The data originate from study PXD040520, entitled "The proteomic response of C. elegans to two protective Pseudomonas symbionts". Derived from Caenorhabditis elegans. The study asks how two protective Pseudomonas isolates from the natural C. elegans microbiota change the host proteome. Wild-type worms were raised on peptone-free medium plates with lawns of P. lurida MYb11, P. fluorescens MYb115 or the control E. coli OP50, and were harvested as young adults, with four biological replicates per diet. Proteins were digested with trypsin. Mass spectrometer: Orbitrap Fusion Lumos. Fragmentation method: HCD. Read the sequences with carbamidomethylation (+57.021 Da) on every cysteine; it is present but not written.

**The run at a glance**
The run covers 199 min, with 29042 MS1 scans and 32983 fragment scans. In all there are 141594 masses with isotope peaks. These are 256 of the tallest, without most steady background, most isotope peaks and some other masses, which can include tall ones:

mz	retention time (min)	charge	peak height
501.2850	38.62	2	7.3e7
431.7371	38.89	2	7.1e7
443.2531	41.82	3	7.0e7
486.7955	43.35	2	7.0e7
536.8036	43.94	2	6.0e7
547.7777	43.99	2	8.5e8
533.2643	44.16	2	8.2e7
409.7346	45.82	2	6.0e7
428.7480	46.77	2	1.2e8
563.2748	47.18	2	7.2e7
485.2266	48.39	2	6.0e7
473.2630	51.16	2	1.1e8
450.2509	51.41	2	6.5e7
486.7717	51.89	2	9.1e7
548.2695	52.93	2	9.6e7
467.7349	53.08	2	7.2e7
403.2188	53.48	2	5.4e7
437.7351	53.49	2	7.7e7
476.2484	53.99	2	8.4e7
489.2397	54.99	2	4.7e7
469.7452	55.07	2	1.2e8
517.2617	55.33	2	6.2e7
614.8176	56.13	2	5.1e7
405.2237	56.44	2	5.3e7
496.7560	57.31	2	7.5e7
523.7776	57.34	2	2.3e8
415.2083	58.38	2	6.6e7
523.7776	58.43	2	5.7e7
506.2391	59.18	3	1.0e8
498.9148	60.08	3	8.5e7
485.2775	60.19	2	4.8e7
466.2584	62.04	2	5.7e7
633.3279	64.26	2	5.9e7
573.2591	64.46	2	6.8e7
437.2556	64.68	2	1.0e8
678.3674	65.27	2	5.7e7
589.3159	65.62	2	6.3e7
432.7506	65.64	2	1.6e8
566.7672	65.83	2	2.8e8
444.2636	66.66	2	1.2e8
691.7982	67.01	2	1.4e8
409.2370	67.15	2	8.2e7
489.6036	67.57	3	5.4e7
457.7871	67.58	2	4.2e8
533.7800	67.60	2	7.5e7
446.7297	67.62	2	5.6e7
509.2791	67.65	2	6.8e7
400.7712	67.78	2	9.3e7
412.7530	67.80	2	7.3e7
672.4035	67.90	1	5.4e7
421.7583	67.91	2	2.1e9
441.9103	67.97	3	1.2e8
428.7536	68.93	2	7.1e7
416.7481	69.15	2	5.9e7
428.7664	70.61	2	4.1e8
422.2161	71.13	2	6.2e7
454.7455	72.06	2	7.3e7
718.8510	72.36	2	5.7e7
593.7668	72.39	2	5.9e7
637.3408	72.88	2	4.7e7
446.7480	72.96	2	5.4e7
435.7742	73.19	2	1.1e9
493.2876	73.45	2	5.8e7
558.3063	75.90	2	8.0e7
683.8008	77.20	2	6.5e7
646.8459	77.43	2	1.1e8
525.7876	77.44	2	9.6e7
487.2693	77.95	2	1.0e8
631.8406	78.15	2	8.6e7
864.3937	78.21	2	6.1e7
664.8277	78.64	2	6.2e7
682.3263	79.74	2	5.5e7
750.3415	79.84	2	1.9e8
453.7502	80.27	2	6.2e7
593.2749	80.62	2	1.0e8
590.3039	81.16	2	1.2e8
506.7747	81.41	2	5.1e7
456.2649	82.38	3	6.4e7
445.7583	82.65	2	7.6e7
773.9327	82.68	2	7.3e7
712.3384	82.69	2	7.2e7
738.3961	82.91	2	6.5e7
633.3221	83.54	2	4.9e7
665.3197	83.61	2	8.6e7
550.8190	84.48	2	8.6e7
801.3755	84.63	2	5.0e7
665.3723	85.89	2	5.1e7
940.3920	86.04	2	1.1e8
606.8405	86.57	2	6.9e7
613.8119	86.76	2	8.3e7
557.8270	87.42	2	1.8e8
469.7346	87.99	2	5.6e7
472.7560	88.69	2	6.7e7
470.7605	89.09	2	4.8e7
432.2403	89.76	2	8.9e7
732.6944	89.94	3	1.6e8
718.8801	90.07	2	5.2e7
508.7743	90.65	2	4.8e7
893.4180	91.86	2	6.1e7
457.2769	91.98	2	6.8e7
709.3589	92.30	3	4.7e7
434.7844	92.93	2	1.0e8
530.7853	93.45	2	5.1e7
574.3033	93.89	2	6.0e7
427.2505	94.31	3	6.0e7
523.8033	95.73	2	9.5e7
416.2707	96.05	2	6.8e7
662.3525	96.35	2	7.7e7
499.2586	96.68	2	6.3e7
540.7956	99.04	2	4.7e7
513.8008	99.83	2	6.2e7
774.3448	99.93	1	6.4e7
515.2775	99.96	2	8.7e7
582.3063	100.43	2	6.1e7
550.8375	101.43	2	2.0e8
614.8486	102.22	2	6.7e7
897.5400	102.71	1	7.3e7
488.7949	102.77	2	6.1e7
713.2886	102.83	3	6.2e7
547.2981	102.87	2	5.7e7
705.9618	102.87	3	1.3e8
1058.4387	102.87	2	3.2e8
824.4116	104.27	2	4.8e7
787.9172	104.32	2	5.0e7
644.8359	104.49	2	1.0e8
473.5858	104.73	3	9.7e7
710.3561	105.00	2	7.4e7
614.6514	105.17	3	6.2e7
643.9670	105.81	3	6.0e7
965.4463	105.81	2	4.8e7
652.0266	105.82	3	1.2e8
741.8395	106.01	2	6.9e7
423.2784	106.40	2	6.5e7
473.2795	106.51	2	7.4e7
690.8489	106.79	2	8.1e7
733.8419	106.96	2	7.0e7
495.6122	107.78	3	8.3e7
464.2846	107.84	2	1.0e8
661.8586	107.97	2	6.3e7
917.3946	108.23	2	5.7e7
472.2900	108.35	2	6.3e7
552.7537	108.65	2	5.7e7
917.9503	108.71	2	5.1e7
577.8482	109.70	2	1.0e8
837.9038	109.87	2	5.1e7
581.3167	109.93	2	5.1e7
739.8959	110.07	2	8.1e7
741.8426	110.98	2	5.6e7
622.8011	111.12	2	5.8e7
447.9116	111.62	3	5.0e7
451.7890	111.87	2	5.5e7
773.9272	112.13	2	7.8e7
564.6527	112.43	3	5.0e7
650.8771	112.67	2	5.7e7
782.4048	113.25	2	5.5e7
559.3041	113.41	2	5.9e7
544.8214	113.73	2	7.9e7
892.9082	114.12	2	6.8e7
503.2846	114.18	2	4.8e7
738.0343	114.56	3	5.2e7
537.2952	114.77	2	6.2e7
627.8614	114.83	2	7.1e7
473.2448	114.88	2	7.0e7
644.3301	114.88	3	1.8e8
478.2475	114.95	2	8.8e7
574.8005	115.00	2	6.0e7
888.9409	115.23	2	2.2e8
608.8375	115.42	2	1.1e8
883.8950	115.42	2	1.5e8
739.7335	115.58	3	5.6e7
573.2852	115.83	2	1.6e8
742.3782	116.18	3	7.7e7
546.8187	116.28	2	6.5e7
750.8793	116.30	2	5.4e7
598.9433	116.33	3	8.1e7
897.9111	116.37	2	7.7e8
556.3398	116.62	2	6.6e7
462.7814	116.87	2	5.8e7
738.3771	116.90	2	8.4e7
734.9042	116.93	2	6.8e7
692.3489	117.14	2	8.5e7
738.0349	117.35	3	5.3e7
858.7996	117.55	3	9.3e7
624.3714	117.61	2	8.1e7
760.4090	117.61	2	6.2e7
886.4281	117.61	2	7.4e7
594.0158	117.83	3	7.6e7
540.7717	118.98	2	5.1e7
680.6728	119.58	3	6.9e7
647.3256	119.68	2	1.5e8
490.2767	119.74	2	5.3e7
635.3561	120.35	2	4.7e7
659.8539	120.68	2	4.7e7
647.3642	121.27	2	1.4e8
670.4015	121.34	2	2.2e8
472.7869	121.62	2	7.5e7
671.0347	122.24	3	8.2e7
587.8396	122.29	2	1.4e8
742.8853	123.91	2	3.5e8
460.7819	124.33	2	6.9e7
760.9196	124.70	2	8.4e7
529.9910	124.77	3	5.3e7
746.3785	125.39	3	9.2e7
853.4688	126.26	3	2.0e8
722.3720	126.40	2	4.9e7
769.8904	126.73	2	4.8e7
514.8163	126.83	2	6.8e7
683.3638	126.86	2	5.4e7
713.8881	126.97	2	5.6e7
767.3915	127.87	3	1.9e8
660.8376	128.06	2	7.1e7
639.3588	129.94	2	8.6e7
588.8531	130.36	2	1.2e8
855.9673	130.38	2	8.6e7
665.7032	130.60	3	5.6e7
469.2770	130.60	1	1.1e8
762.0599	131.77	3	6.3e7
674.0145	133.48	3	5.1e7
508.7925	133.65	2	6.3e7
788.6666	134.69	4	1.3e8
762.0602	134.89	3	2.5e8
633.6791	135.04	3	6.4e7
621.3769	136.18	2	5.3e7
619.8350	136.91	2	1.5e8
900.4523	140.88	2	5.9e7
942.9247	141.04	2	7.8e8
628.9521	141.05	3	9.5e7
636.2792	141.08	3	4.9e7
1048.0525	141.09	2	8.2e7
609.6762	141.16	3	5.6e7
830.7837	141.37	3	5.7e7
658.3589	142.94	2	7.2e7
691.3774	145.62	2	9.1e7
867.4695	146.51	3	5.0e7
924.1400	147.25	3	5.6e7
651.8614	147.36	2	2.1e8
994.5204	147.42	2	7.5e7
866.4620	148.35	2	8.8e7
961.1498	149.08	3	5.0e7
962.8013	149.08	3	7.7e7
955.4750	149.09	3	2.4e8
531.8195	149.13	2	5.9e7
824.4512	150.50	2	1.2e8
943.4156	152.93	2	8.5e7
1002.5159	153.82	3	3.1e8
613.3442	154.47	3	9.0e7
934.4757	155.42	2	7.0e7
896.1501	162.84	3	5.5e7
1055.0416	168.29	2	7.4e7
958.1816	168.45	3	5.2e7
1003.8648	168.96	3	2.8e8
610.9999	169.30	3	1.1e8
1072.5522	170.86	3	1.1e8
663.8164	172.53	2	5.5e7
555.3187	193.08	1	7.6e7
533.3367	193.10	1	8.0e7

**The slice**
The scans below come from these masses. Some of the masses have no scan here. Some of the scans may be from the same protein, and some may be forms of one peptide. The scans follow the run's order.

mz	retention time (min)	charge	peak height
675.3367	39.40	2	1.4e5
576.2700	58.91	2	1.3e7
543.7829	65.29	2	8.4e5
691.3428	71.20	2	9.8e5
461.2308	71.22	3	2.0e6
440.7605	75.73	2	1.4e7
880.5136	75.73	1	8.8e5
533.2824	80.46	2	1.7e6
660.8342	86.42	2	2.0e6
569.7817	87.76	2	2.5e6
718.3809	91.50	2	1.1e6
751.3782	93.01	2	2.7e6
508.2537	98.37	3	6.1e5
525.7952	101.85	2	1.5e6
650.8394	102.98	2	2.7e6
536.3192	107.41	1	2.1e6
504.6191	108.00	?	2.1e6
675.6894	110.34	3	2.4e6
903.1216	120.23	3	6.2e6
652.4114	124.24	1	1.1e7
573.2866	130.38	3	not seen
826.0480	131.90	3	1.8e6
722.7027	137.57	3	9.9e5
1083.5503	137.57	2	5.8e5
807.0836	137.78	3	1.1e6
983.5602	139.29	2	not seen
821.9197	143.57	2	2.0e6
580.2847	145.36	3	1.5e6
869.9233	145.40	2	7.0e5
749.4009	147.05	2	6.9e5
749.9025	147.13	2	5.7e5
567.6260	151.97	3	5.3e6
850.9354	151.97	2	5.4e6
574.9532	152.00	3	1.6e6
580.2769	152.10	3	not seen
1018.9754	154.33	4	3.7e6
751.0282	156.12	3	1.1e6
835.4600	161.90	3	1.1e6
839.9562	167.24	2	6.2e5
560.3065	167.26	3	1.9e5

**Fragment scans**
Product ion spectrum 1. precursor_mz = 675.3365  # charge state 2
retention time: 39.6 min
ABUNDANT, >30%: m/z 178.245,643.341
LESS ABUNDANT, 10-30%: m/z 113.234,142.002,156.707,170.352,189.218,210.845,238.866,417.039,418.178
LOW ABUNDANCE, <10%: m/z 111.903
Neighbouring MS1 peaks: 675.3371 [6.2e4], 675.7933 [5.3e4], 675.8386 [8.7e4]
Putative IDs: unknown

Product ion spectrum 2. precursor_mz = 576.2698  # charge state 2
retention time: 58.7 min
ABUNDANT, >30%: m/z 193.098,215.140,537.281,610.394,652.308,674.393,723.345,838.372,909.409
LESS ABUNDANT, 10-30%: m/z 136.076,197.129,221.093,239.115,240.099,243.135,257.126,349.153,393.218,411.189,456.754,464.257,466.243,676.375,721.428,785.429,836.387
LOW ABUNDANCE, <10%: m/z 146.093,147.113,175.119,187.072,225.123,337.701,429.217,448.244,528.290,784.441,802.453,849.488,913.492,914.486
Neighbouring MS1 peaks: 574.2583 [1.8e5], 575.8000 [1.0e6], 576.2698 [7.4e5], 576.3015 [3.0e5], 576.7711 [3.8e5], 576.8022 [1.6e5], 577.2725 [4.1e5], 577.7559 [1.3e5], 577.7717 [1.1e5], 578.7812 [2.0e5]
Putative IDs:
* ELADADAGAYR (confidence 99%)
Labelled peaks:
* 909.409 = y9
* 215.140 = a2
* 537.281 = y5
* 652.308 = y6
* 838.372 = y8
* 723.345 = y7
* 466.243 = y4
* 411.189 = b4-H2O
* 136.076 = imm Y
* 243.135 = b2
* 225.123 = b2-H2O
* 187.072 = internal-AD
* 175.119 = y1
Probable second peptide in the scan: GYQQPIAM[+15.9949]VK/2 at m/z 575.80, with y1 147.113, b2 221.093, b3 349.153, y3 393.218, y4 464.257, y6 674.393, y7 802.453

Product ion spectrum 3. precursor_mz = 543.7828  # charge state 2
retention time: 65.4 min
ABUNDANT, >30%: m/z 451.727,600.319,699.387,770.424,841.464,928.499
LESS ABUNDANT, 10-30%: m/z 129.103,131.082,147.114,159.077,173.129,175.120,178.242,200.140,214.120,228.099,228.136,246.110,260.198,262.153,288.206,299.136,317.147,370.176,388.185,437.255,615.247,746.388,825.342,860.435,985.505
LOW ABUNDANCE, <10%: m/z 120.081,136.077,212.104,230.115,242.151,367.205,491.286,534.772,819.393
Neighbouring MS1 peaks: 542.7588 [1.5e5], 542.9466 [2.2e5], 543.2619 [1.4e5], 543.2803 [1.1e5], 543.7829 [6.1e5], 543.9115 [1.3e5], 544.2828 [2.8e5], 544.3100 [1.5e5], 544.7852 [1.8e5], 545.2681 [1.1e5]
Putative IDs:
* TGSAAVYVYR (confidence 99%)
Labelled peaks:
* 600.319 = y4
* 770.424 = y6
* 699.387 = y5
* 841.464 = y7
* 928.499 = y8
* 228.099 = b3-H2O
* 159.077 = b2
* 175.120 = y1
* 370.176 = b5-H2O
* 437.255 = y3
* 246.110 = b3
* 299.136 = b4-H2O
* 131.082 = a2
* 388.185 = b5
* 317.147 = b4
* 212.104 = internal-SAA-H2O
* 230.115 = internal-SAA
* 242.151 = internal-AAV
* 136.077 = imm Y

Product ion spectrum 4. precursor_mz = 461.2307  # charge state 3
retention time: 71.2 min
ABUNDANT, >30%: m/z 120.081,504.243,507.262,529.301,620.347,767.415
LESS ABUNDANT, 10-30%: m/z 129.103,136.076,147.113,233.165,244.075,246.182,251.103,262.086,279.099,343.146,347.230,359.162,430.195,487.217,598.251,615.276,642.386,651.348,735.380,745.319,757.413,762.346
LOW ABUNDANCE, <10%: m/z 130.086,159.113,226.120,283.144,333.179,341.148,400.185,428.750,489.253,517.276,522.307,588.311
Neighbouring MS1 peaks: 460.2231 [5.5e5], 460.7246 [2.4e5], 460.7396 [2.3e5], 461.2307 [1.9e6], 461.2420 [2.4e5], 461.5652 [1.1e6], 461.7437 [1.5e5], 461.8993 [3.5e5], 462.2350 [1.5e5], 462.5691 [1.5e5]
Putative IDs:
* DKDAGQFICTVK (confidence 99%)
Labelled peaks:
* 507.262 = y4
* 620.347 = y5
* 120.081 = imm F
* 767.415 = y6
* 347.230 = y3
* 615.276 = b6
* 359.162 = b3
* 487.217 = b5
* 430.195 = b4
* 147.113 = y1
* 598.251 = b6-NH3
* 246.182 = y2
* 129.103 = y1-H2O
* 244.075 = internal-CT-H2O
* 762.346 = b7
* 745.319 = b7-NH3
* 262.086 = internal-CT
* 226.120 = b2-H2O
* 341.148 = b3-H2O
* 130.086 = y1-NH3
* 489.253 = y4-H2O

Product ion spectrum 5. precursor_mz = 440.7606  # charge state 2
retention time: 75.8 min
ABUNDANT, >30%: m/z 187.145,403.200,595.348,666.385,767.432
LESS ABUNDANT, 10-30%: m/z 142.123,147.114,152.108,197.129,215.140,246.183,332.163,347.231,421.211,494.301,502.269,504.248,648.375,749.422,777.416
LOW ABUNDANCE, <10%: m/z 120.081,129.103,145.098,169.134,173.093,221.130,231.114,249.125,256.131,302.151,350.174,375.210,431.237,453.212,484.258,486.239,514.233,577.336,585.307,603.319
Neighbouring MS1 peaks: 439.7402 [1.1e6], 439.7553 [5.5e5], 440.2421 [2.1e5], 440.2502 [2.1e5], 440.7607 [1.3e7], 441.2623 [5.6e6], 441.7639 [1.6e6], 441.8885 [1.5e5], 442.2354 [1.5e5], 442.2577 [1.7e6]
Putative IDs:
* LTATFTVK (confidence 99%)
Labelled peaks:
* 666.385 = y6
* 767.432 = y7
* 187.145 = a2
* 595.348 = y5
* 347.231 = y3
* 215.140 = b2
* 494.301 = y4
* 421.211 = internal-TATF
* 197.129 = b2-H2O
* 246.183 = y2
* 749.422 = y7-H2O
* 648.375 = y6-H2O
* 147.114 = y1
* 332.163 = internal-TFT-H2O
* 173.093 = internal-TA
* 249.125 = internal-TF
* 120.081 = imm F
* 231.114 = internal-TF-H2O
* 129.103 = y1-H2O
* 145.098 = internal-TA-CO
* 350.174 = internal-TFT
* 577.336 = y5-H2O
* 221.130 = internal-TF-CO

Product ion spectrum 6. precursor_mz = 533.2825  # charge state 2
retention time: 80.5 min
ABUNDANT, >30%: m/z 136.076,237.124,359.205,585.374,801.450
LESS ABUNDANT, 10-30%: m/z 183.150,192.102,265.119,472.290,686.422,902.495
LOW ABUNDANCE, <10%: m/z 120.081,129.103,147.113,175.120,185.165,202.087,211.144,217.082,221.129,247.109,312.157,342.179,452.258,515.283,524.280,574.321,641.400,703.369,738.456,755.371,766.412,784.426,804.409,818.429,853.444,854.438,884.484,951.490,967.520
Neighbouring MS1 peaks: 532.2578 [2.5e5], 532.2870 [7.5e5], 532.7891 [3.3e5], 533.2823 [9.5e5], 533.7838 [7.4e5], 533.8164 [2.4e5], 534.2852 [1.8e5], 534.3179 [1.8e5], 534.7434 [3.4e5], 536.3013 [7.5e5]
Putative IDs:
* YTN[+0.9840]TLLPSR (confidence 99%)
Labelled peaks:
* 801.450 = y7
* 237.124 = a2
* 136.076 = imm Y
* 359.205 = y3
* 585.374 = y5
* 902.495 = y8
* 686.422 = y6
* 472.290 = y4
* 265.119 = b2
* 183.150 = internal-LP-CO
* 211.144 = internal-LP
* 884.484 = y8-H2O
* 342.179 = y3-NH3
* 175.120 = y1
* 784.426 = y7-NH3
* 217.082 = internal-TN[+0.9840]
* 524.280 = prec-H2O(2+)
* 247.109 = b2-H2O

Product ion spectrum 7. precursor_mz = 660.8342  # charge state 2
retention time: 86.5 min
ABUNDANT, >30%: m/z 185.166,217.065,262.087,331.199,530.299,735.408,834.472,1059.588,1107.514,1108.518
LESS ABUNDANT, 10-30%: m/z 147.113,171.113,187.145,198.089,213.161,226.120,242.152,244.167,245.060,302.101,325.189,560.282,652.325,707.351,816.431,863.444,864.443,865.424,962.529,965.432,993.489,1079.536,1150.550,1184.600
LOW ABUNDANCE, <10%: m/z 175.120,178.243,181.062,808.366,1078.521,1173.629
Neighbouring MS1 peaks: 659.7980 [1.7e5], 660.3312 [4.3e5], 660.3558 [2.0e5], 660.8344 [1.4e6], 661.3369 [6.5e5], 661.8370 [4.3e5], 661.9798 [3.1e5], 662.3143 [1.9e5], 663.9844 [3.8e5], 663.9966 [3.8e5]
Putative IDs:
* M[+15.9949]NPQVTW[+3.9949]ISPK (confidence 85%)
Labelled peaks:
* 1059.588 = y9
* 530.299 = y9(2+)
* 262.087 = b2
* 735.408 = y6
* 834.472 = y7
* 331.199 = y3
* 244.167 = y2
* 226.120 = internal-PQ
* 962.529 = y8
* 652.325 = prec-NH3(2+)
* 325.189 = internal-PQV
* 245.060 = b2-NH3
* 198.089 = b2-CH4SO
* 147.113 = y1
* 1173.629 = y10

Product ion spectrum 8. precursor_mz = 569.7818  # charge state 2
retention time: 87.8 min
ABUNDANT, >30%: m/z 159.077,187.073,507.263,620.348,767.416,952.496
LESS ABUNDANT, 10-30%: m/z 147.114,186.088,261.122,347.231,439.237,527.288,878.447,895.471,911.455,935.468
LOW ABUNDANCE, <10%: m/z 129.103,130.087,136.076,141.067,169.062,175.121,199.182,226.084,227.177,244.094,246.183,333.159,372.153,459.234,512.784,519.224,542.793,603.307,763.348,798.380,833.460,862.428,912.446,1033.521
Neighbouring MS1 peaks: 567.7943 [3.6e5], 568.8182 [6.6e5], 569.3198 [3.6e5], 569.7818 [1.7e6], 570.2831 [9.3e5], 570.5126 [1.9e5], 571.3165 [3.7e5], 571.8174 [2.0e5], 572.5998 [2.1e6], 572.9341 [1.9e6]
Relative to scan 4, this peptide measures about 243.12 Da lighter. The peaks in common include that scan's y1, y2, y3, y4, y5 and y6. Shifted by that mass: scan 4's b4 to 187.073 (b2 here), b5 to 244.094 (b3 here), b6 to 372.153 (b4 here), b7 to 519.224 (b5 here).
Putative IDs:
* DAGQFICTVK (confidence 99%)
Labelled peaks:
* 767.416 = y6
* 507.263 = y4
* 159.077 = a2
* 952.496 = y8
* 187.073 = b2
* 620.348 = y5
* 186.088 = internal-GQ
* 935.468 = y8-NH3
* 147.114 = y1
* 347.231 = y3
* 878.447 = y7-NH3
* 439.237 = y7-H2O(2+)
* 895.471 = y7
* 372.153 = b4
* 244.094 = b3
* 169.062 = b2-H2O
* 246.183 = y2
* 226.084 = b3-H2O
* 333.159 = internal-GQF
* 129.103 = y1-H2O
* 519.224 = b5
* 130.087 = y1-NH3

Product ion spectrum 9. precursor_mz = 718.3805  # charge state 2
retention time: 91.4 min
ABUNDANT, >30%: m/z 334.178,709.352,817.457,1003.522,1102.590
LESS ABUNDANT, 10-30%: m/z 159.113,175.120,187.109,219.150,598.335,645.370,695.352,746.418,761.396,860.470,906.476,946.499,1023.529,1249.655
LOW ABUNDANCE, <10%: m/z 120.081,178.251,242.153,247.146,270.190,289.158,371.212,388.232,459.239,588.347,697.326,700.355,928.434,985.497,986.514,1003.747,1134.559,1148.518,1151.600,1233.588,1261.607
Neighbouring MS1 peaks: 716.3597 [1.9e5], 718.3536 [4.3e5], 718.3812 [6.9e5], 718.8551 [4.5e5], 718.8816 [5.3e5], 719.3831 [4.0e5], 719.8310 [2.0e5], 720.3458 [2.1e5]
Putative IDs:
* SVFVGEATGTVVNR (confidence 99%)
Labelled peaks:
* 1003.522 = y10
* 1102.590 = y11
* 817.457 = y8
* 334.178 = b3
* 746.418 = y7
* 645.370 = y6
* 946.499 = y9
* 187.109 = b2
* 219.150 = internal-VF-CO
* 1249.655 = y12
* 175.120 = y1
* 159.113 = a2
* 120.081 = imm F
* 247.146 = internal-VF
* 588.347 = y5
* 388.232 = y3

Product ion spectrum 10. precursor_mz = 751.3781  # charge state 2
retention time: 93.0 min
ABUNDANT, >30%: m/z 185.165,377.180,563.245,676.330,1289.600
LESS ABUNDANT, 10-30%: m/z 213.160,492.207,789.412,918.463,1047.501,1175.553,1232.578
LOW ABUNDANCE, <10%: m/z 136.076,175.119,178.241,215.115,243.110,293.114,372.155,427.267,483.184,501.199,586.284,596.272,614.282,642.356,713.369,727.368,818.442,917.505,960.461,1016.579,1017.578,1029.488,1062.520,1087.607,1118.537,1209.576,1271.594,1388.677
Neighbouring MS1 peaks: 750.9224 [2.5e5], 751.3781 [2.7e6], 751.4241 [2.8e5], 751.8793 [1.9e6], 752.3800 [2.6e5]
Putative IDs:
* LVGGGAEEIIAN[+0.9840]SDR (confidence 99%)
Labelled peaks:
* 1289.600 = y13
* 377.180 = y3
* 185.165 = a2
* 676.330 = y6
* 563.245 = y5
* 918.463 = y8
* 492.207 = y4
* 1047.501 = y9
* 789.412 = y7
* 213.160 = b2
* 1232.578 = y12
* 1175.553 = y11
* 175.119 = y1
* 1118.537 = y10
* 1271.594 = y13-H2O
* 243.110 = internal-GGGA
* 1029.488 = y9-H2O
* 1388.677 = y14

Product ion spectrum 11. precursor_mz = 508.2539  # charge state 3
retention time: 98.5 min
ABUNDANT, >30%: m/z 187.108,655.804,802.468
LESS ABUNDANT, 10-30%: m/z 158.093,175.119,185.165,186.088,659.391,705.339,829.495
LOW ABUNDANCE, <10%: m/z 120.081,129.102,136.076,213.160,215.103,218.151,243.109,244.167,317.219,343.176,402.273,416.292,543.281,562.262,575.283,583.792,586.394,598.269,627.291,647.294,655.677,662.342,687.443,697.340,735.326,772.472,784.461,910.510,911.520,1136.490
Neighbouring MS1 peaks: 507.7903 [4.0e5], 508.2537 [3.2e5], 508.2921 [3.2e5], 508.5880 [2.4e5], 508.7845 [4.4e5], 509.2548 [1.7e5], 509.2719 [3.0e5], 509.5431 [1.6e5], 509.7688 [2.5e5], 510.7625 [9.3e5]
Putative IDs:
* LVGGGAEEIIANSDR with a sodium ion in place of a proton (+21.982 Da); the site is not settled (confidence 40%)
Labelled peaks:
* 655.804 = y13(2+)
* 185.165 = a2
* 705.339 = y14(2+)
* 186.088 = internal-AN
* 158.093 = y1-NH3
* 175.119 = y1
* 562.262 = y5
* 243.109 = internal-GGGA
* 735.326 = b8
* 213.160 = b2
* 647.294 = y13-NH3(2+)
* 627.291 = y12(2+)

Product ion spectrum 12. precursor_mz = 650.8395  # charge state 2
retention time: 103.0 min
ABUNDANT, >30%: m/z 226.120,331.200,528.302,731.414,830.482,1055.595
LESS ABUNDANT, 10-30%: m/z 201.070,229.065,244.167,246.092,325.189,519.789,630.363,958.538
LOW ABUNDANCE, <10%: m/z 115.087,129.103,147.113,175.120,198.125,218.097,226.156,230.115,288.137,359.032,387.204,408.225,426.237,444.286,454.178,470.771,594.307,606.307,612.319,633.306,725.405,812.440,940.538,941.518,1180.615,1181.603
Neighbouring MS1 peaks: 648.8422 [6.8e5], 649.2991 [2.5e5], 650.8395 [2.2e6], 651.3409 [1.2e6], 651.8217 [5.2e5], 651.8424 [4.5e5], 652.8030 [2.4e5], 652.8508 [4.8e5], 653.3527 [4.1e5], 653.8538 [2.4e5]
Relative to scan 7, the neutral mass is about 19.99 Da lighter. Recurring here: scan 7's y1, y2 and y3.
Putative IDs:
* MNPQVTWISPK (confidence 99%)
Labelled peaks:
* 528.302 = y9(2+)
* 1055.595 = y9
* 830.482 = y7
* 226.120 = internal-PQ
* 731.414 = y6
* 331.200 = y3
* 244.167 = y2
* 958.538 = y8
* 246.092 = b2
* 519.789 = y9-NH3(2+)
* 325.189 = internal-PQV
* 229.065 = b2-NH3
* 630.363 = y5
* 444.286 = y4
* 470.771 = y8-H2O(2+)
* 941.518 = y8-NH3
* 612.319 = internal-PQVTW
* 725.405 = internal-PQVTWI
* 198.125 = internal-PQ-CO
* 454.178 = b4-NH3
* 147.113 = y1
* 940.538 = y8-H2O
* 226.156 = y2-H2O
* 218.097 = a2
* 129.103 = y1-H2O
* 288.137 = internal-TW
* 426.237 = internal-PQVT
* 387.204 = internal-VTW

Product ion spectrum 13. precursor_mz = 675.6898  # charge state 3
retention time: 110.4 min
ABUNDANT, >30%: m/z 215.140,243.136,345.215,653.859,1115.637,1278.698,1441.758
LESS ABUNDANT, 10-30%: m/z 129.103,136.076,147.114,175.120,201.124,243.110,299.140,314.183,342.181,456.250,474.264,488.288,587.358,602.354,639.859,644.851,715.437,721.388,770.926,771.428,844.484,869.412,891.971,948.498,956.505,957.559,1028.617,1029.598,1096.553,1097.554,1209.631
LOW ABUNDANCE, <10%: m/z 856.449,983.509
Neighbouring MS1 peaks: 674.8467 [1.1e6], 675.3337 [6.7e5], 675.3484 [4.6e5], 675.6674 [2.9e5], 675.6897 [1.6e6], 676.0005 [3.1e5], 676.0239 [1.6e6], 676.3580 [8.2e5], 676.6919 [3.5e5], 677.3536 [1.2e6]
Putative IDs:
* LEAGNVYYSALEIKEPTK (confidence 99%)
Labelled peaks:
* 215.140 = a2
* 1115.637 = y10
* 243.136 = b2
* 1278.698 = y11
* 1441.758 = y12
* 345.215 = y3
* 715.437 = y6
* 891.971 = y16(2+)
* 844.484 = y7
* 639.859 = y11(2+)
* 602.354 = y5
* 957.559 = y8
* 243.110 = internal-AGN
* 721.388 = y12(2+)
* 771.428 = y13(2+) 13C
* 129.103 = y1-H2O
* 136.076 = imm Y
* 456.250 = y4-H2O
* 474.264 = y4
* 342.181 = internal-AGNV
* 770.926 = y13(2+)
* 1028.617 = y9
* 147.114 = y1
* 956.505 = y17(2+)
* 856.449 = y15(2+)

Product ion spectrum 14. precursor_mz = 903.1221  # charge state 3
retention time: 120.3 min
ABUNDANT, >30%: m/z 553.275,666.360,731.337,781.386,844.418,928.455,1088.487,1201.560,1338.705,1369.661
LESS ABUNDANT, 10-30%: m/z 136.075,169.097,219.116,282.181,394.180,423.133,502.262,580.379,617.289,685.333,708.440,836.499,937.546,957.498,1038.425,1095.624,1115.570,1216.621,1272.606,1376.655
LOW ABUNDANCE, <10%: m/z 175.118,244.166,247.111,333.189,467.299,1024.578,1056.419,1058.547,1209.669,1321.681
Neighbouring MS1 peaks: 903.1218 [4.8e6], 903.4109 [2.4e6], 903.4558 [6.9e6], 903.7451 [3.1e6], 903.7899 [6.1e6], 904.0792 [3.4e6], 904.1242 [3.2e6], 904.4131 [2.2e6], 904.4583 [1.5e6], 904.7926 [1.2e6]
Putative IDs:
* KPQILQQTSAGGEPAICFDIGYSAR (confidence 99%)
Labelled peaks:
* 1088.487 = y9
* 1369.661 = y12
* 1338.705 = b13
* 666.360 = y6
* 1201.560 = y10
* 928.455 = y8
* 781.386 = y7
* 553.275 = y5
* 169.097 = b3-NH3(2+)
* 685.333 = y12(2+)
* 1272.606 = y11
* 136.075 = imm Y
* 708.440 = b6
* 836.499 = b7
* 1095.624 = b10
* 423.133 = internal-CFD
* 937.546 = b8
* 580.379 = b5
* 282.181 = b5-NH3(2+)
* 333.189 = y3
* 1321.681 = b13-NH3
* 175.118 = y1
* 1209.669 = b12
* 1024.578 = b9
* 467.299 = b4

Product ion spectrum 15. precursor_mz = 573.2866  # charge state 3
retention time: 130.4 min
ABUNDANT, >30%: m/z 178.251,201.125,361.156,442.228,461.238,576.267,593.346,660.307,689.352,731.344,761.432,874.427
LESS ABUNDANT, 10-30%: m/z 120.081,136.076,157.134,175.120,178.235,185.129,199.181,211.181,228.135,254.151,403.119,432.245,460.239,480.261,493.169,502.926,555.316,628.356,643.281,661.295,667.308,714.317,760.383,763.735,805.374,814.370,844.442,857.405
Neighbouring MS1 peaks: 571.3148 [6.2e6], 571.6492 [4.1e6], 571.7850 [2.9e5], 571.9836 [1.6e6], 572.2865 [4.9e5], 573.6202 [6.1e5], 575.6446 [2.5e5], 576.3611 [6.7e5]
Putative IDs:
* M[+15.9949]NVLADALNAIN[+0.9840]NAEK (confidence 95%)
Labelled peaks:
* 576.267 = y5
* 689.352 = y6
* 874.427 = y8
* 361.156 = b3
* 731.344 = b7
* 461.238 = y4
* 660.307 = b6
* 714.317 = b7-NH3
* 760.383 = y7
* 857.405 = y8-NH3
* 643.281 = b6-NH3

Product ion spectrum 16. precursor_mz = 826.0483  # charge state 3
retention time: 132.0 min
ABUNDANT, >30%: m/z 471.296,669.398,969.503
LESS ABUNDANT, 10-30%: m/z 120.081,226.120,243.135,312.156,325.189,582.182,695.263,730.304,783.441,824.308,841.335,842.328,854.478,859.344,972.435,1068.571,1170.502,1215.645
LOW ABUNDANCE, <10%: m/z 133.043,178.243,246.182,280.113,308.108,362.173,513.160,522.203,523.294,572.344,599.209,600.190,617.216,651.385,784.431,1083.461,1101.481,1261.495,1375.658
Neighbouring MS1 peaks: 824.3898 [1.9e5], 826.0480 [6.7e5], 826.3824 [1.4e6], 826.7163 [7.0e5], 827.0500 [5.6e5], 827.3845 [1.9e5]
Putative IDs:
* QNDDGSLELECFVDANPTPQVK (confidence 99%)
Labelled peaks:
* 471.296 = y4
* 669.398 = y6
* 969.503 = y9
* 120.081 = imm F
* 859.344 = b8
* 226.120 = internal-PQ
* 1068.571 = y10
* 854.478 = y8
* 783.441 = y7
* 842.328 = b8-NH3
* 325.189 = internal-PQV
* 841.335 = b8-H2O
* 972.435 = b9
* 243.135 = internal-LE
* 730.304 = b7
* 1215.645 = y11
* 1101.481 = b10
* 133.043 = imm C(cam)
* 651.385 = y6-H2O
* 513.160 = b5-NH3
* 246.182 = y2
* 572.344 = y5
* 308.108 = internal-CF
* 1083.461 = b10-H2O
* 600.190 = b6-NH3
* 599.209 = b6-H2O
* 617.216 = b6
* 362.173 = internal-FVD
* 1375.658 = y12
* 522.203 = internal-CFVD
* 280.113 = internal-CF-CO
* 1261.495 = b11

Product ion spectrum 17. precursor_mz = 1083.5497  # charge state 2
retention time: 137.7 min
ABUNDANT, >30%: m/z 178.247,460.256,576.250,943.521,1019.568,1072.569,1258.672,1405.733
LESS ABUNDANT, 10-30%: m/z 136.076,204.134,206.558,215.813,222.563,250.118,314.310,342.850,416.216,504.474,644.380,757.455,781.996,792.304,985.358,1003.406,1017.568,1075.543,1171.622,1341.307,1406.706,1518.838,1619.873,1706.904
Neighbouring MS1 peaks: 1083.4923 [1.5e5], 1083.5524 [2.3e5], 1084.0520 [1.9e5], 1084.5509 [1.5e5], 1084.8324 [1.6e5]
Putative IDs:
* TEQTSTLFSVEGEIALPSTR (confidence 99%)
Labelled peaks:
* 460.256 = y4
* 1405.733 = y13
* 1258.672 = y12
* 1072.569 = y10
* 943.521 = y9
* 1518.838 = y14
* 1619.873 = y15
* 644.380 = y6
* 1171.622 = y11
* 1706.904 = y16
* 757.455 = y7

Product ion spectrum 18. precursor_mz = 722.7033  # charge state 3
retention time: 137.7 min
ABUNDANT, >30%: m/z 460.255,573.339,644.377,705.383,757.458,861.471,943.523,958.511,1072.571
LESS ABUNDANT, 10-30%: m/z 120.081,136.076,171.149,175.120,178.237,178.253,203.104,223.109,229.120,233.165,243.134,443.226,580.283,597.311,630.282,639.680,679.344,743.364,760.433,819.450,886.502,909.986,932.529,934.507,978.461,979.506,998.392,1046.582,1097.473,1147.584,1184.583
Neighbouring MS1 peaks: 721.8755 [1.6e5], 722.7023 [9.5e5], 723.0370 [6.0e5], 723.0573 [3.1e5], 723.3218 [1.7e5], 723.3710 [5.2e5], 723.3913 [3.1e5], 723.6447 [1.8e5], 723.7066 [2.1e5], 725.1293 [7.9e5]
Same neutral mass as scan 17, in a different charge state and at about the same time. Shared peaks include that scan's y4, y6, y7, y9 and y10.
Putative IDs:
* TEQTSTLFSVEGEIALPSTR (confidence 90%)
Labelled peaks:
* 460.255 = y4
* 644.377 = y6
* 943.523 = y9
* 573.339 = y5
* 1072.571 = y10
* 757.458 = y7
* 120.081 = imm F
* 175.120 = y1
* 443.226 = y4-NH3
* 886.502 = y8
* 229.120 = internal-VE
* 630.282 = b6-H2O
* 243.134 = internal-EI
* 743.364 = b7-H2O
* 203.104 = a2

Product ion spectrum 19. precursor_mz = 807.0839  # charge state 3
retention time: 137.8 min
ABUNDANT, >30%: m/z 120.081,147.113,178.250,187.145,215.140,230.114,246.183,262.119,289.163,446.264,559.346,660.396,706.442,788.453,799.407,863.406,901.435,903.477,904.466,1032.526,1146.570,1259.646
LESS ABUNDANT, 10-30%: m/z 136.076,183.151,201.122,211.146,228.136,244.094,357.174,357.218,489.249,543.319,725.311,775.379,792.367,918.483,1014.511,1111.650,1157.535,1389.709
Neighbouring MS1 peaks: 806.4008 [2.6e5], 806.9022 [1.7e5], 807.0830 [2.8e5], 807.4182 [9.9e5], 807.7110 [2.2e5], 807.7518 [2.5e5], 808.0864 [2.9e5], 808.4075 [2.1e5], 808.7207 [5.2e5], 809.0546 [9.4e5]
Putative IDs:
* TLTQVNFNLELNEDQTIAEVK (confidence 99%)
Labelled peaks:
* 187.145 = a2
* 446.264 = y4
* 1146.570 = y10
* 903.477 = y8
* 1032.526 = y9
* 215.140 = b2
* 246.183 = y2
* 559.346 = y5
* 660.396 = y6
* 1259.646 = y11
* 230.114 = internal-TQ
* 788.453 = y7
* 901.435 = b8-NH3
* 120.081 = imm F
* 262.119 = internal-NF
* 799.407 = y14-H2O(2+)
* 147.113 = y1
* 228.136 = internal-QV
* 543.319 = b5
* 489.249 = internal-QVNF
* 918.483 = b8
* 244.094 = internal-NE
* 357.218 = y3-H2O

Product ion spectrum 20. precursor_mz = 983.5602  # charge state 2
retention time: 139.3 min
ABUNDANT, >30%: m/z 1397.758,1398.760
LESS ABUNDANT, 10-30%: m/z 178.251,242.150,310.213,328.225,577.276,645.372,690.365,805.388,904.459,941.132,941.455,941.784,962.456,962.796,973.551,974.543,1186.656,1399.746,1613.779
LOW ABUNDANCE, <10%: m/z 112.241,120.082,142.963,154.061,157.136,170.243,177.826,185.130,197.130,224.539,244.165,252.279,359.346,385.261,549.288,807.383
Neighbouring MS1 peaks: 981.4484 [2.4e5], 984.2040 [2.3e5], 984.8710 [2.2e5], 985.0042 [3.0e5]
Putative IDs:
* LTILQPNNVNTLPYPLR (confidence 90%)
Labelled peaks:
* 1398.760 = y12 13C
* 1397.758 = y12
* 310.213 = b3-H2O
* 645.372 = y5
* 328.225 = b3
* 1186.656 = y10
* 973.551 = y8
* 385.261 = y3
* 197.130 = b2-H2O

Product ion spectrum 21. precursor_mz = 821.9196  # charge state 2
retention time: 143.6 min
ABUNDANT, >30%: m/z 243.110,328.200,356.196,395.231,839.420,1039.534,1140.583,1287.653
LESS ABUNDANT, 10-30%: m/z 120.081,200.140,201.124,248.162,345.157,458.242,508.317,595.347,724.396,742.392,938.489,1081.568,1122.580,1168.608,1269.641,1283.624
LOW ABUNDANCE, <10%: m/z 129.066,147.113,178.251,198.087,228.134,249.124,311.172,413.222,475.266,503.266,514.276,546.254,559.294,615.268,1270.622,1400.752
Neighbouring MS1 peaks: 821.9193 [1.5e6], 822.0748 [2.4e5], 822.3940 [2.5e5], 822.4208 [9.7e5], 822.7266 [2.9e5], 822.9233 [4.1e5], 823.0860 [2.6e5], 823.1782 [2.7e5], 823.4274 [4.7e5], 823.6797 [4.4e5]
Putative IDs:
* GANLFTTVDESIFTK (confidence 99%)
Labelled peaks:
* 1140.583 = y10
* 243.110 = b3
* 1287.653 = y11
* 1039.534 = y9
* 395.231 = y3
* 839.420 = y7
* 328.200 = a4
* 356.196 = b4
* 938.489 = y8
* 724.396 = y6
* 595.347 = y5
* 200.140 = internal-NL-CO
* 1122.580 = y10-H2O
* 508.317 = y4
* 1269.641 = y11-H2O
* 248.162 = y2
* 201.124 = internal-TV
* 120.081 = imm F
* 147.113 = y1
* 1400.752 = y12
* 475.266 = a5
* 129.066 = b2
* 503.266 = b5
* 249.124 = internal-FT
* 228.134 = internal-NL
* 1270.622 = y11-NH3
Probable second peptide in the scan: NQFDLSTFDIDSPEIDLTHTR/3 at m/z 822.06, with y4 514.276, y6 742.392, y9 1081.568, y10 1168.608, y11 1283.624

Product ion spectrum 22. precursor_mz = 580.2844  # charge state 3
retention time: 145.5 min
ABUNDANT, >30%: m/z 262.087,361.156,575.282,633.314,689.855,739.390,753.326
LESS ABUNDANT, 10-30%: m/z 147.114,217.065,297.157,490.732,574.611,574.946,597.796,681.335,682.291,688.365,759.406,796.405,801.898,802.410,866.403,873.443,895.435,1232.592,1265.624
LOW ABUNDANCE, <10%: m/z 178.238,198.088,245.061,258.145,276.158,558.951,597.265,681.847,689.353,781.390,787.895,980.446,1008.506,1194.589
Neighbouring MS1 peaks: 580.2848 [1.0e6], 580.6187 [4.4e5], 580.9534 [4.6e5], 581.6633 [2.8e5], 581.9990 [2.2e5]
Putative IDs:
* M[+15.9949]NVLADALNAINNAEK, carrying a sodium ion in place of a proton (+21.982 Da) at an undetermined site (confidence 90%)
Labelled peaks:
* 689.855 = y13(2+)
* 633.314 = y12(2+)
* 575.282 = y5
* 262.087 = b2
* 753.326 = b7
* 361.156 = b3
* 739.390 = y14(2+)
* 688.365 = y6
* 873.443 = y8
* 759.406 = y7
* 682.291 = b6
* 597.796 = y11(2+)
* 147.114 = y1
* 574.946 = prec-NH3(3+) 13C
* 574.611 = prec-NH3(3+)
* 866.403 = b8
* 297.157 = b3-CH4SO
* 796.405 = y15(2+)
* 681.335 = y13-NH3(2+)
* 802.410 = b8-CH4SO
* 1265.624 = y12
* 980.446 = b9
* 198.088 = b2-CH4SO
* 1194.589 = y11
* 258.145 = y2-H2O
* 245.061 = b2-NH3
* 787.895 = y15-NH3(2+)
* 276.158 = y2

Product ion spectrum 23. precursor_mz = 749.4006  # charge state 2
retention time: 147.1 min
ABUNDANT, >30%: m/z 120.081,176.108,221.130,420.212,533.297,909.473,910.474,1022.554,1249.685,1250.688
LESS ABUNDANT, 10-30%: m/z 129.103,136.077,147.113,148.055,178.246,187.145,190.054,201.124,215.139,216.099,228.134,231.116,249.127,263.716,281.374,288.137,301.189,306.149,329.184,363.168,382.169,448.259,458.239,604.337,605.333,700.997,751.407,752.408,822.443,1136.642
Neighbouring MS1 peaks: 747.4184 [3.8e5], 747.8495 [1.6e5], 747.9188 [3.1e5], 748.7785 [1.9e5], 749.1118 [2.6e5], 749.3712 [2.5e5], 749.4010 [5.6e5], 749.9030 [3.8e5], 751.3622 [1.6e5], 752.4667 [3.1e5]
Putative IDs:
* FTGGLLSAFALTGDK (confidence 99%)
Labelled peaks:
* 909.473 = y9
* 1022.554 = y10
* 1250.688 = y13 13C
* 120.081 = imm F
* 420.212 = y4
* 1249.685 = y13
* 221.130 = a2
* 533.297 = y5
* 822.443 = y8
* 329.184 = internal-TGGL
* 187.145 = internal-LT-CO
* 288.137 = b3-H2O
* 751.407 = y7
* 216.099 = internal-TGG
* 215.139 = internal-LT
* 604.337 = y6
* 129.103 = y1-H2O
* 363.168 = b4
* 228.134 = internal-GGL
* 249.127 = b2
* 458.239 = b5-H2O
* 147.113 = y1
* 231.116 = b2-H2O
* 306.149 = b3
* 201.124 = internal-LS

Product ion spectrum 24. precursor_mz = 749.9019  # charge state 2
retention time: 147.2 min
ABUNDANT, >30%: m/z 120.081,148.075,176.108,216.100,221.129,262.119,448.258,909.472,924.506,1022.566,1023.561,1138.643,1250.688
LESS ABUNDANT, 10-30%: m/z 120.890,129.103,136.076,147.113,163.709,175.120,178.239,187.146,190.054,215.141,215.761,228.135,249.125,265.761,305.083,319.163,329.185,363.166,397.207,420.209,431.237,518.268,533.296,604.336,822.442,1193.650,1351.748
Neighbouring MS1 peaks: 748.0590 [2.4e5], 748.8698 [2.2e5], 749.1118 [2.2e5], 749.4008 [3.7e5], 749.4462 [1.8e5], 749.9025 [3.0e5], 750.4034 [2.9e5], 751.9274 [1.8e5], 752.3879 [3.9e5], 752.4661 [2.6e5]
Putative IDs:
* FTGGLLSAFALTGDK picked at isotope +1 (confidence 99%)
Labelled peaks:
* 909.472 = y9
* 120.081 = imm F
* 1023.561 = y10 13C
* 221.129 = a2
* 1022.566 = y10
* 216.100 = internal-TGG
* 249.125 = b2
* 822.442 = y8
* 420.209 = y4
* 329.185 = internal-TGGL
* 363.166 = b4
* 533.296 = y5
* 604.336 = y6
* 129.103 = y1-H2O
* 228.135 = internal-GGL
* 147.113 = y1
* 319.163 = y3

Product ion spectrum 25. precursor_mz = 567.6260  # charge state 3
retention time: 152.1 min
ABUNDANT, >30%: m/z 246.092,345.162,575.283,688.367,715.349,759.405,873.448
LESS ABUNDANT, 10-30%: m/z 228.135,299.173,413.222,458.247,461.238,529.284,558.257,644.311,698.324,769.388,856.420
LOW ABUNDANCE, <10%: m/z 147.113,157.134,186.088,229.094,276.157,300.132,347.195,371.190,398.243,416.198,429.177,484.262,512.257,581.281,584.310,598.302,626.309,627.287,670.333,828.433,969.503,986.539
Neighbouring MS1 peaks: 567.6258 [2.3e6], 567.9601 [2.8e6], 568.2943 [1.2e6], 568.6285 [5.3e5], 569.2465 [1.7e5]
Relative to scan 22, the neutral mass is about 37.98 Da lighter. Recurring here: scan 22's y1, y2, y5, y6, y7 and y8. Moved by the same mass: scan 22's b6 to 644.311, b7 to 715.349, b8 to 828.433.
Putative IDs:
* MNVLADALNAINNAEK (confidence 99%)
Labelled peaks:
* 575.283 = y5
* 873.448 = y8
* 688.367 = y6
* 759.405 = y7
* 246.092 = b2
* 345.162 = b3
* 715.349 = b7
* 856.420 = y8-NH3
* 698.324 = b7-NH3
* 644.311 = b6
* 461.238 = y4
* 558.257 = y5-NH3
* 299.173 = internal-ALN
* 458.247 = b4
* 529.284 = b5
* 228.135 = internal-LN
* 229.094 = internal-NN
* 347.195 = y3
* 276.157 = y2
* 186.088 = internal-NA
* 828.433 = b8
* 512.257 = b5-NH3
* 429.177 = internal-NNAE
* 398.243 = internal-NVLA
* 986.539 = y9
* 300.132 = internal-NNA
* 969.503 = y9-NH3
* 147.113 = y1
* 627.287 = b6-NH3

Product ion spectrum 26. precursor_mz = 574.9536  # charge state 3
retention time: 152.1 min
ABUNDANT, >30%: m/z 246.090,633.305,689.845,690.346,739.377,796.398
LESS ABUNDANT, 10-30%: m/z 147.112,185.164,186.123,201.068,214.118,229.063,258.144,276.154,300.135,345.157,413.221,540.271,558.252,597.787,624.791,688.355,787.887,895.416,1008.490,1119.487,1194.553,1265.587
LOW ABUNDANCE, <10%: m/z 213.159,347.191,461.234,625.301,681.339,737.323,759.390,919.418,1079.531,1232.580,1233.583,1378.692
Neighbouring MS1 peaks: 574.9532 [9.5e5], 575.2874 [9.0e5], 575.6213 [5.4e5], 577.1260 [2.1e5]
Putative IDs: no peptide assigned

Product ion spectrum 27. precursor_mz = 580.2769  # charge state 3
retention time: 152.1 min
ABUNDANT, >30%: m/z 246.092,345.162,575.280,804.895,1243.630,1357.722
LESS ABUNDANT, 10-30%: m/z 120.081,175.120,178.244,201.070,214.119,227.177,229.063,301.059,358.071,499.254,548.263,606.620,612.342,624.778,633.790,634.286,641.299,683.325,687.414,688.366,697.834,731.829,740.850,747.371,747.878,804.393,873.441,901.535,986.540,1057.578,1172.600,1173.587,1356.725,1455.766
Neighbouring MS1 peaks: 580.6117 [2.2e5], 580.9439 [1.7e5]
Compared with scan 25, the neutral mass is about 37.95 Da heavier. The peaks in common include scan 25's b2, b3, y5, y6, y8 and y9.
Putative IDs:
* MNVLADALNAINNAEK with a potassium ion in place of a proton (+37.956 Da) (unlocalised) (confidence 90%)
Labelled peaks:
* 246.092 = b2
* 345.162 = b3
* 804.895 = y15(2+) 13C
* 575.280 = y5
* 804.393 = y15(2+)
* 697.834 = y13(2+)
* 873.441 = y8
* 641.299 = y12(2+)
* 747.878 = y14(2+) 13C
* 688.366 = y6
* 747.371 = y14(2+)
* 986.540 = y9
* 1057.578 = y10
* 229.063 = b2-NH3
* 214.119 = internal-NV

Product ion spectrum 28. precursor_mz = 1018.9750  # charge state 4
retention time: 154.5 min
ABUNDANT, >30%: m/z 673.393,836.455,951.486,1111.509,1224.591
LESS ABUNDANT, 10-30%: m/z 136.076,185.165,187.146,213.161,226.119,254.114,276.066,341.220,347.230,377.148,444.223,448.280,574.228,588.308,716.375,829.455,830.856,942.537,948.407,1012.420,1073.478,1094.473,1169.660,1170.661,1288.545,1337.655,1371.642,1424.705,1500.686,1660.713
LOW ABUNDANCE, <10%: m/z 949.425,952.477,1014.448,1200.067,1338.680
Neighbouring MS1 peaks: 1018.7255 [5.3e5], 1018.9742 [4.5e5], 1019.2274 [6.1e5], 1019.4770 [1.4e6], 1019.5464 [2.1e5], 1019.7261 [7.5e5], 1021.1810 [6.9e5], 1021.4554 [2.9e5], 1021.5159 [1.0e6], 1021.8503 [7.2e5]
Putative IDs: no confident match

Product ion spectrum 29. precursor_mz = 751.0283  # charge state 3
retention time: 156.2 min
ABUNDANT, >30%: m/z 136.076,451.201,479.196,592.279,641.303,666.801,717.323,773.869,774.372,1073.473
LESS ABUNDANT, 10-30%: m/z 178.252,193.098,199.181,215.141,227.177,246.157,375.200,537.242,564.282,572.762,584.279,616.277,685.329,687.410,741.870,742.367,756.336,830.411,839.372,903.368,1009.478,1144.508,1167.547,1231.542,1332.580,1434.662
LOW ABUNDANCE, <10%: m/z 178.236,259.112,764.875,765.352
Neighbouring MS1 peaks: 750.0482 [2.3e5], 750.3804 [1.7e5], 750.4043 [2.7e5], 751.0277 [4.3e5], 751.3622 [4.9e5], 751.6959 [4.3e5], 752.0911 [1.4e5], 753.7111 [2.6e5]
Putative IDs:
* [-17.0265]-QFGYLILTTSAGIM[+15.9949]DHEEAR (confidence 99%)
Labelled peaks:
* 479.196 = b4
* 451.201 = a4
* 136.076 = imm Y
* 592.279 = b5
* 774.372 = y14(2+) 13C
* 1073.473 = y9
* 717.323 = y13(2+)
* 666.801 = y12(2+)
* 773.869 = y14(2+)
* 641.303 = y5
* 903.368 = y7
* 572.762 = y10(2+)
* 839.372 = y7-CH4SO
* 1009.478 = y9-CH4SO
* 246.157 = y2
* 616.277 = y11(2+)
* 1144.508 = y10
* 584.279 = y11-CH4SO(2+)
* 1231.542 = y11
* 830.411 = y15(2+)
* 1167.547 = y11-CH4SO
* 756.336 = y6
* 199.181 = internal-LI-CO
* 742.367 = y14-CH4SO(2+) 13C
* 741.870 = y14-CH4SO(2+)
* 537.242 = y9(2+)
* 685.329 = y13-CH4SO(2+)
* 1332.580 = y12
* 375.200 = y3
* 564.282 = a5
* 227.177 = internal-LI
* 215.141 = internal-LT
* 765.352 = y14-NH3(2+)
* 259.112 = b2

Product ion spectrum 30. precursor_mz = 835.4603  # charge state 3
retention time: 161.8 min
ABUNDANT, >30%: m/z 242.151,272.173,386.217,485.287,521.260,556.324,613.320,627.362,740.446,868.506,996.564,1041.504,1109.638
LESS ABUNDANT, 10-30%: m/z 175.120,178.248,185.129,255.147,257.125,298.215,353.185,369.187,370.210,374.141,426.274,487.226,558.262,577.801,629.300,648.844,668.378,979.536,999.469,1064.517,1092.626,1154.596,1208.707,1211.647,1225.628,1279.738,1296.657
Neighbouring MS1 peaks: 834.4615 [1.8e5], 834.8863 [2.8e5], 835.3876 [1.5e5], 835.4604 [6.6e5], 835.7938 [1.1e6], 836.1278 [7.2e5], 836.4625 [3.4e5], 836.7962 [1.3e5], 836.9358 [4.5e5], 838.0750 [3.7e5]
Putative IDs:
* ALIQQNPEM[+15.9949]LAAVLQQLAAVNPR (confidence 99%)
Labelled peaks:
* 627.362 = y6
* 996.564 = y9
* 868.506 = y8
* 740.446 = y7
* 386.217 = y3
* 556.324 = y5
* 1109.638 = y10
* 272.173 = y2
* 485.287 = y4
* 1041.504 = b9
* 242.151 = internal-IQ
* 668.378 = b6
* 1296.657 = b12
* 979.536 = y9-NH3
* 257.125 = internal-QQ
* 370.210 = internal-IQQ
* 374.141 = internal-PEM[+15.9949]
* 175.120 = y1
* 298.215 = b3
* 1225.628 = b11
* 185.129 = b2
* 629.300 = internal-PEM[+15.9949]LAA
* 487.226 = internal-PEM[+15.9949]L
* 1154.596 = b10
* 369.187 = y3-NH3
* 255.147 = y2-NH3
* 1208.707 = y11
* 558.262 = internal-PEM[+15.9949]LA
* 1092.626 = y10-NH3
* 426.274 = b4

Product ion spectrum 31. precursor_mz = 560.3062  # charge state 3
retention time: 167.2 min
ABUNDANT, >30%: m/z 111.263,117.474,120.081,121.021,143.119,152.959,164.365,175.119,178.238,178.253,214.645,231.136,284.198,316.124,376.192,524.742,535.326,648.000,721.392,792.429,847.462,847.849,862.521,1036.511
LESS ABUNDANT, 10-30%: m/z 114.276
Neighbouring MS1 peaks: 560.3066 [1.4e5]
Putative IDs:
* GLIVFIDEADAFLQK (confidence 90%)
Labelled peaks:
* 120.081 = imm F
* 721.392 = y6
* 284.198 = b3
* 376.192 = internal-FID
* 535.326 = y4
* 792.429 = y7
* 143.119 = a2

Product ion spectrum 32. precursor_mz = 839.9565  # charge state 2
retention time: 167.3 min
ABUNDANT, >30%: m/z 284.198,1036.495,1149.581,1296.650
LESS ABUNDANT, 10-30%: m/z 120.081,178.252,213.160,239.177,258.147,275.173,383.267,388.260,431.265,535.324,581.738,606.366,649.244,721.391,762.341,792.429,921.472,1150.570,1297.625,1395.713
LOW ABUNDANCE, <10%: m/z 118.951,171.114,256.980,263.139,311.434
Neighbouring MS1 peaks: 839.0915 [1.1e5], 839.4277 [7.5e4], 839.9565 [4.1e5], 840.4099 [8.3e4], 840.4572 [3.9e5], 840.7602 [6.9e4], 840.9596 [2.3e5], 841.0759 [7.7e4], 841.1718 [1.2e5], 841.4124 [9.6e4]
Same neutral mass as scan 31, at another charge and at about the same time. The peaks in common include that scan's b3, y4, y6 and y7.
Putative IDs:
* GLIVFIDEADAFLQK (confidence 99%)
Labelled peaks:
* 284.198 = b3
* 1296.650 = y11
* 1036.495 = y9
* 1149.581 = y10
* 535.324 = y4
* 606.366 = y5
* 721.391 = y6
* 921.472 = y8
* 388.260 = y3
* 792.429 = y7
* 1395.713 = y12
* 275.173 = y2
* 383.267 = b4
* 213.160 = internal-IV
* 258.147 = y2-NH3
* 120.081 = imm F
* 171.114 = b2

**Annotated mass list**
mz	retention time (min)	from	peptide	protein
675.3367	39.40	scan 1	unlabelled	-
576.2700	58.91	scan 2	ELADADAGAYR	dim-1
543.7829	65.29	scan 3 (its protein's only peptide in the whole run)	TGSAAVYVYR	lotr-1 (rests on one peptide)
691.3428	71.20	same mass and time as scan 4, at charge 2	DKDAGQFICTVK	dim-1
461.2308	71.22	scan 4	DKDAGQFICTVK	dim-1
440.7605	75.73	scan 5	LTATFTVK	dim-1
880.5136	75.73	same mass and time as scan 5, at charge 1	LTATFTVK	dim-1
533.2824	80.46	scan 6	YTN[+0.9840]TLLPSR	rps-15a
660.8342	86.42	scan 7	M[+15.9949]NPQVTW[+3.9949]ISPK	dim-1
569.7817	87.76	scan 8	DAGQFICTVK	dim-1
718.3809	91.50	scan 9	SVFVGEATGTVVNR	endu-2
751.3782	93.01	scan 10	LVGGGAEEIIAN[+0.9840]SDR	dim-1
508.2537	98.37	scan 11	LVGGGAEEIIANSDR, carrying a sodium ion in place of a proton (+21.982 Da) at an undetermined site (only a guess)	dim-1, if the peptide is right
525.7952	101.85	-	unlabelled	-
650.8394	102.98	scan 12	MNPQVTWISPK	dim-1
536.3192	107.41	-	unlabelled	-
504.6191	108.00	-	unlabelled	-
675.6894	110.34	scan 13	LEAGNVYYSALEIKEPTK	dim-1
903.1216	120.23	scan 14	KPQILQQTSAGGEPAICFDIGYSAR	dim-1
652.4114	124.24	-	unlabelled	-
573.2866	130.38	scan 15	M[+15.9949]NVLADALNAIN[+0.9840]NAEK	rps-15a
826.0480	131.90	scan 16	QNDDGSLELECFVDANPTPQVK	dim-1
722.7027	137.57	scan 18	TEQTSTLFSVEGEIALPSTR	C35D10.1
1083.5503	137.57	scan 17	TEQTSTLFSVEGEIALPSTR	C35D10.1
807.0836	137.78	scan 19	TLTQVNFNLELNEDQTIAEVK	rad-23
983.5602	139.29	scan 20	LTILQPNNVNTLPYPLR	C35D10.1
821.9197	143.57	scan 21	GANLFTTVDESIFTK	endu-2
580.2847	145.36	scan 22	M[+15.9949]NVLADALNAINNAEK, carrying a sodium ion in place of a proton (+21.982 Da) at an undetermined site	rps-15a
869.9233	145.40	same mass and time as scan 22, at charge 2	M[+15.9949]NVLADALNAINNAEK, carrying a sodium ion in place of a proton (+21.982 Da) at an undetermined site	rps-15a
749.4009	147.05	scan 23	FTGGLLSAFALTGDK	mans-1
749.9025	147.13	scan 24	FTGGLLSAFALTGDK picked at isotope +1	mans-1
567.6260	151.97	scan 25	MNVLADALNAINNAEK	rps-15a
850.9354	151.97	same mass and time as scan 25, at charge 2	MNVLADALNAINNAEK	rps-15a
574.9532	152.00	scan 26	unlabelled	-
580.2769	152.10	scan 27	MNVLADALNAINNAEK, carrying a potassium ion in place of a proton (+37.956 Da) at an undetermined site	rps-15a
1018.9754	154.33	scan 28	unlabelled	-
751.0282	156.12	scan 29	[-17.0265]-QFGYLILTTSAGIM[+15.9949]DHEEAR	rps-15a
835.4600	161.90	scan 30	ALIQQNPEM[+15.9949]LAAVLQQLAAVNPR	rad-23
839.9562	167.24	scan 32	GLIVFIDEADAFLQK	atad-3
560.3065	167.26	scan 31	GLIVFIDEADAFLQK	atad-3

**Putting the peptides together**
- Scans 2, 4, 5, 7, 8, 10, 12, 13, 14 and 16: 9 peptides of Disorganized muscle protein 1 (dim-1, Q18066). These scans cover residues 333-354, 388-398, 458-472, 479-508, 514-521 and 534-569 of its 640 residues. Scan 11 may belong here too.
- Scans 6, 15, 22, 25, 27 and 29: 3 peptides of Ribosomal Protein, Small subunit (rps-15a, O17218). These scans cover residues 4-19 and 89-117 of its 130 residues.
- Scans 9 and 21: 2 peptides of EndoU domain-containing protein (endu-2, Q9GYM9). These scans cover residues 170-183 and 346-360 of its 572 residues.
- Scans 17, 18 and 20: 2 peptides of ER membrane protein complex subunit 7 homolog (C35D10.1, Q8WQG1). These scans cover residues 23-42 and 109-125 of its 222 residues.
- Scans 19 and 30: 2 peptides of UV excision repair protein RAD23 (rad-23, Q23451). These scans cover residues 9-29 and 210-232 of its 323 residues.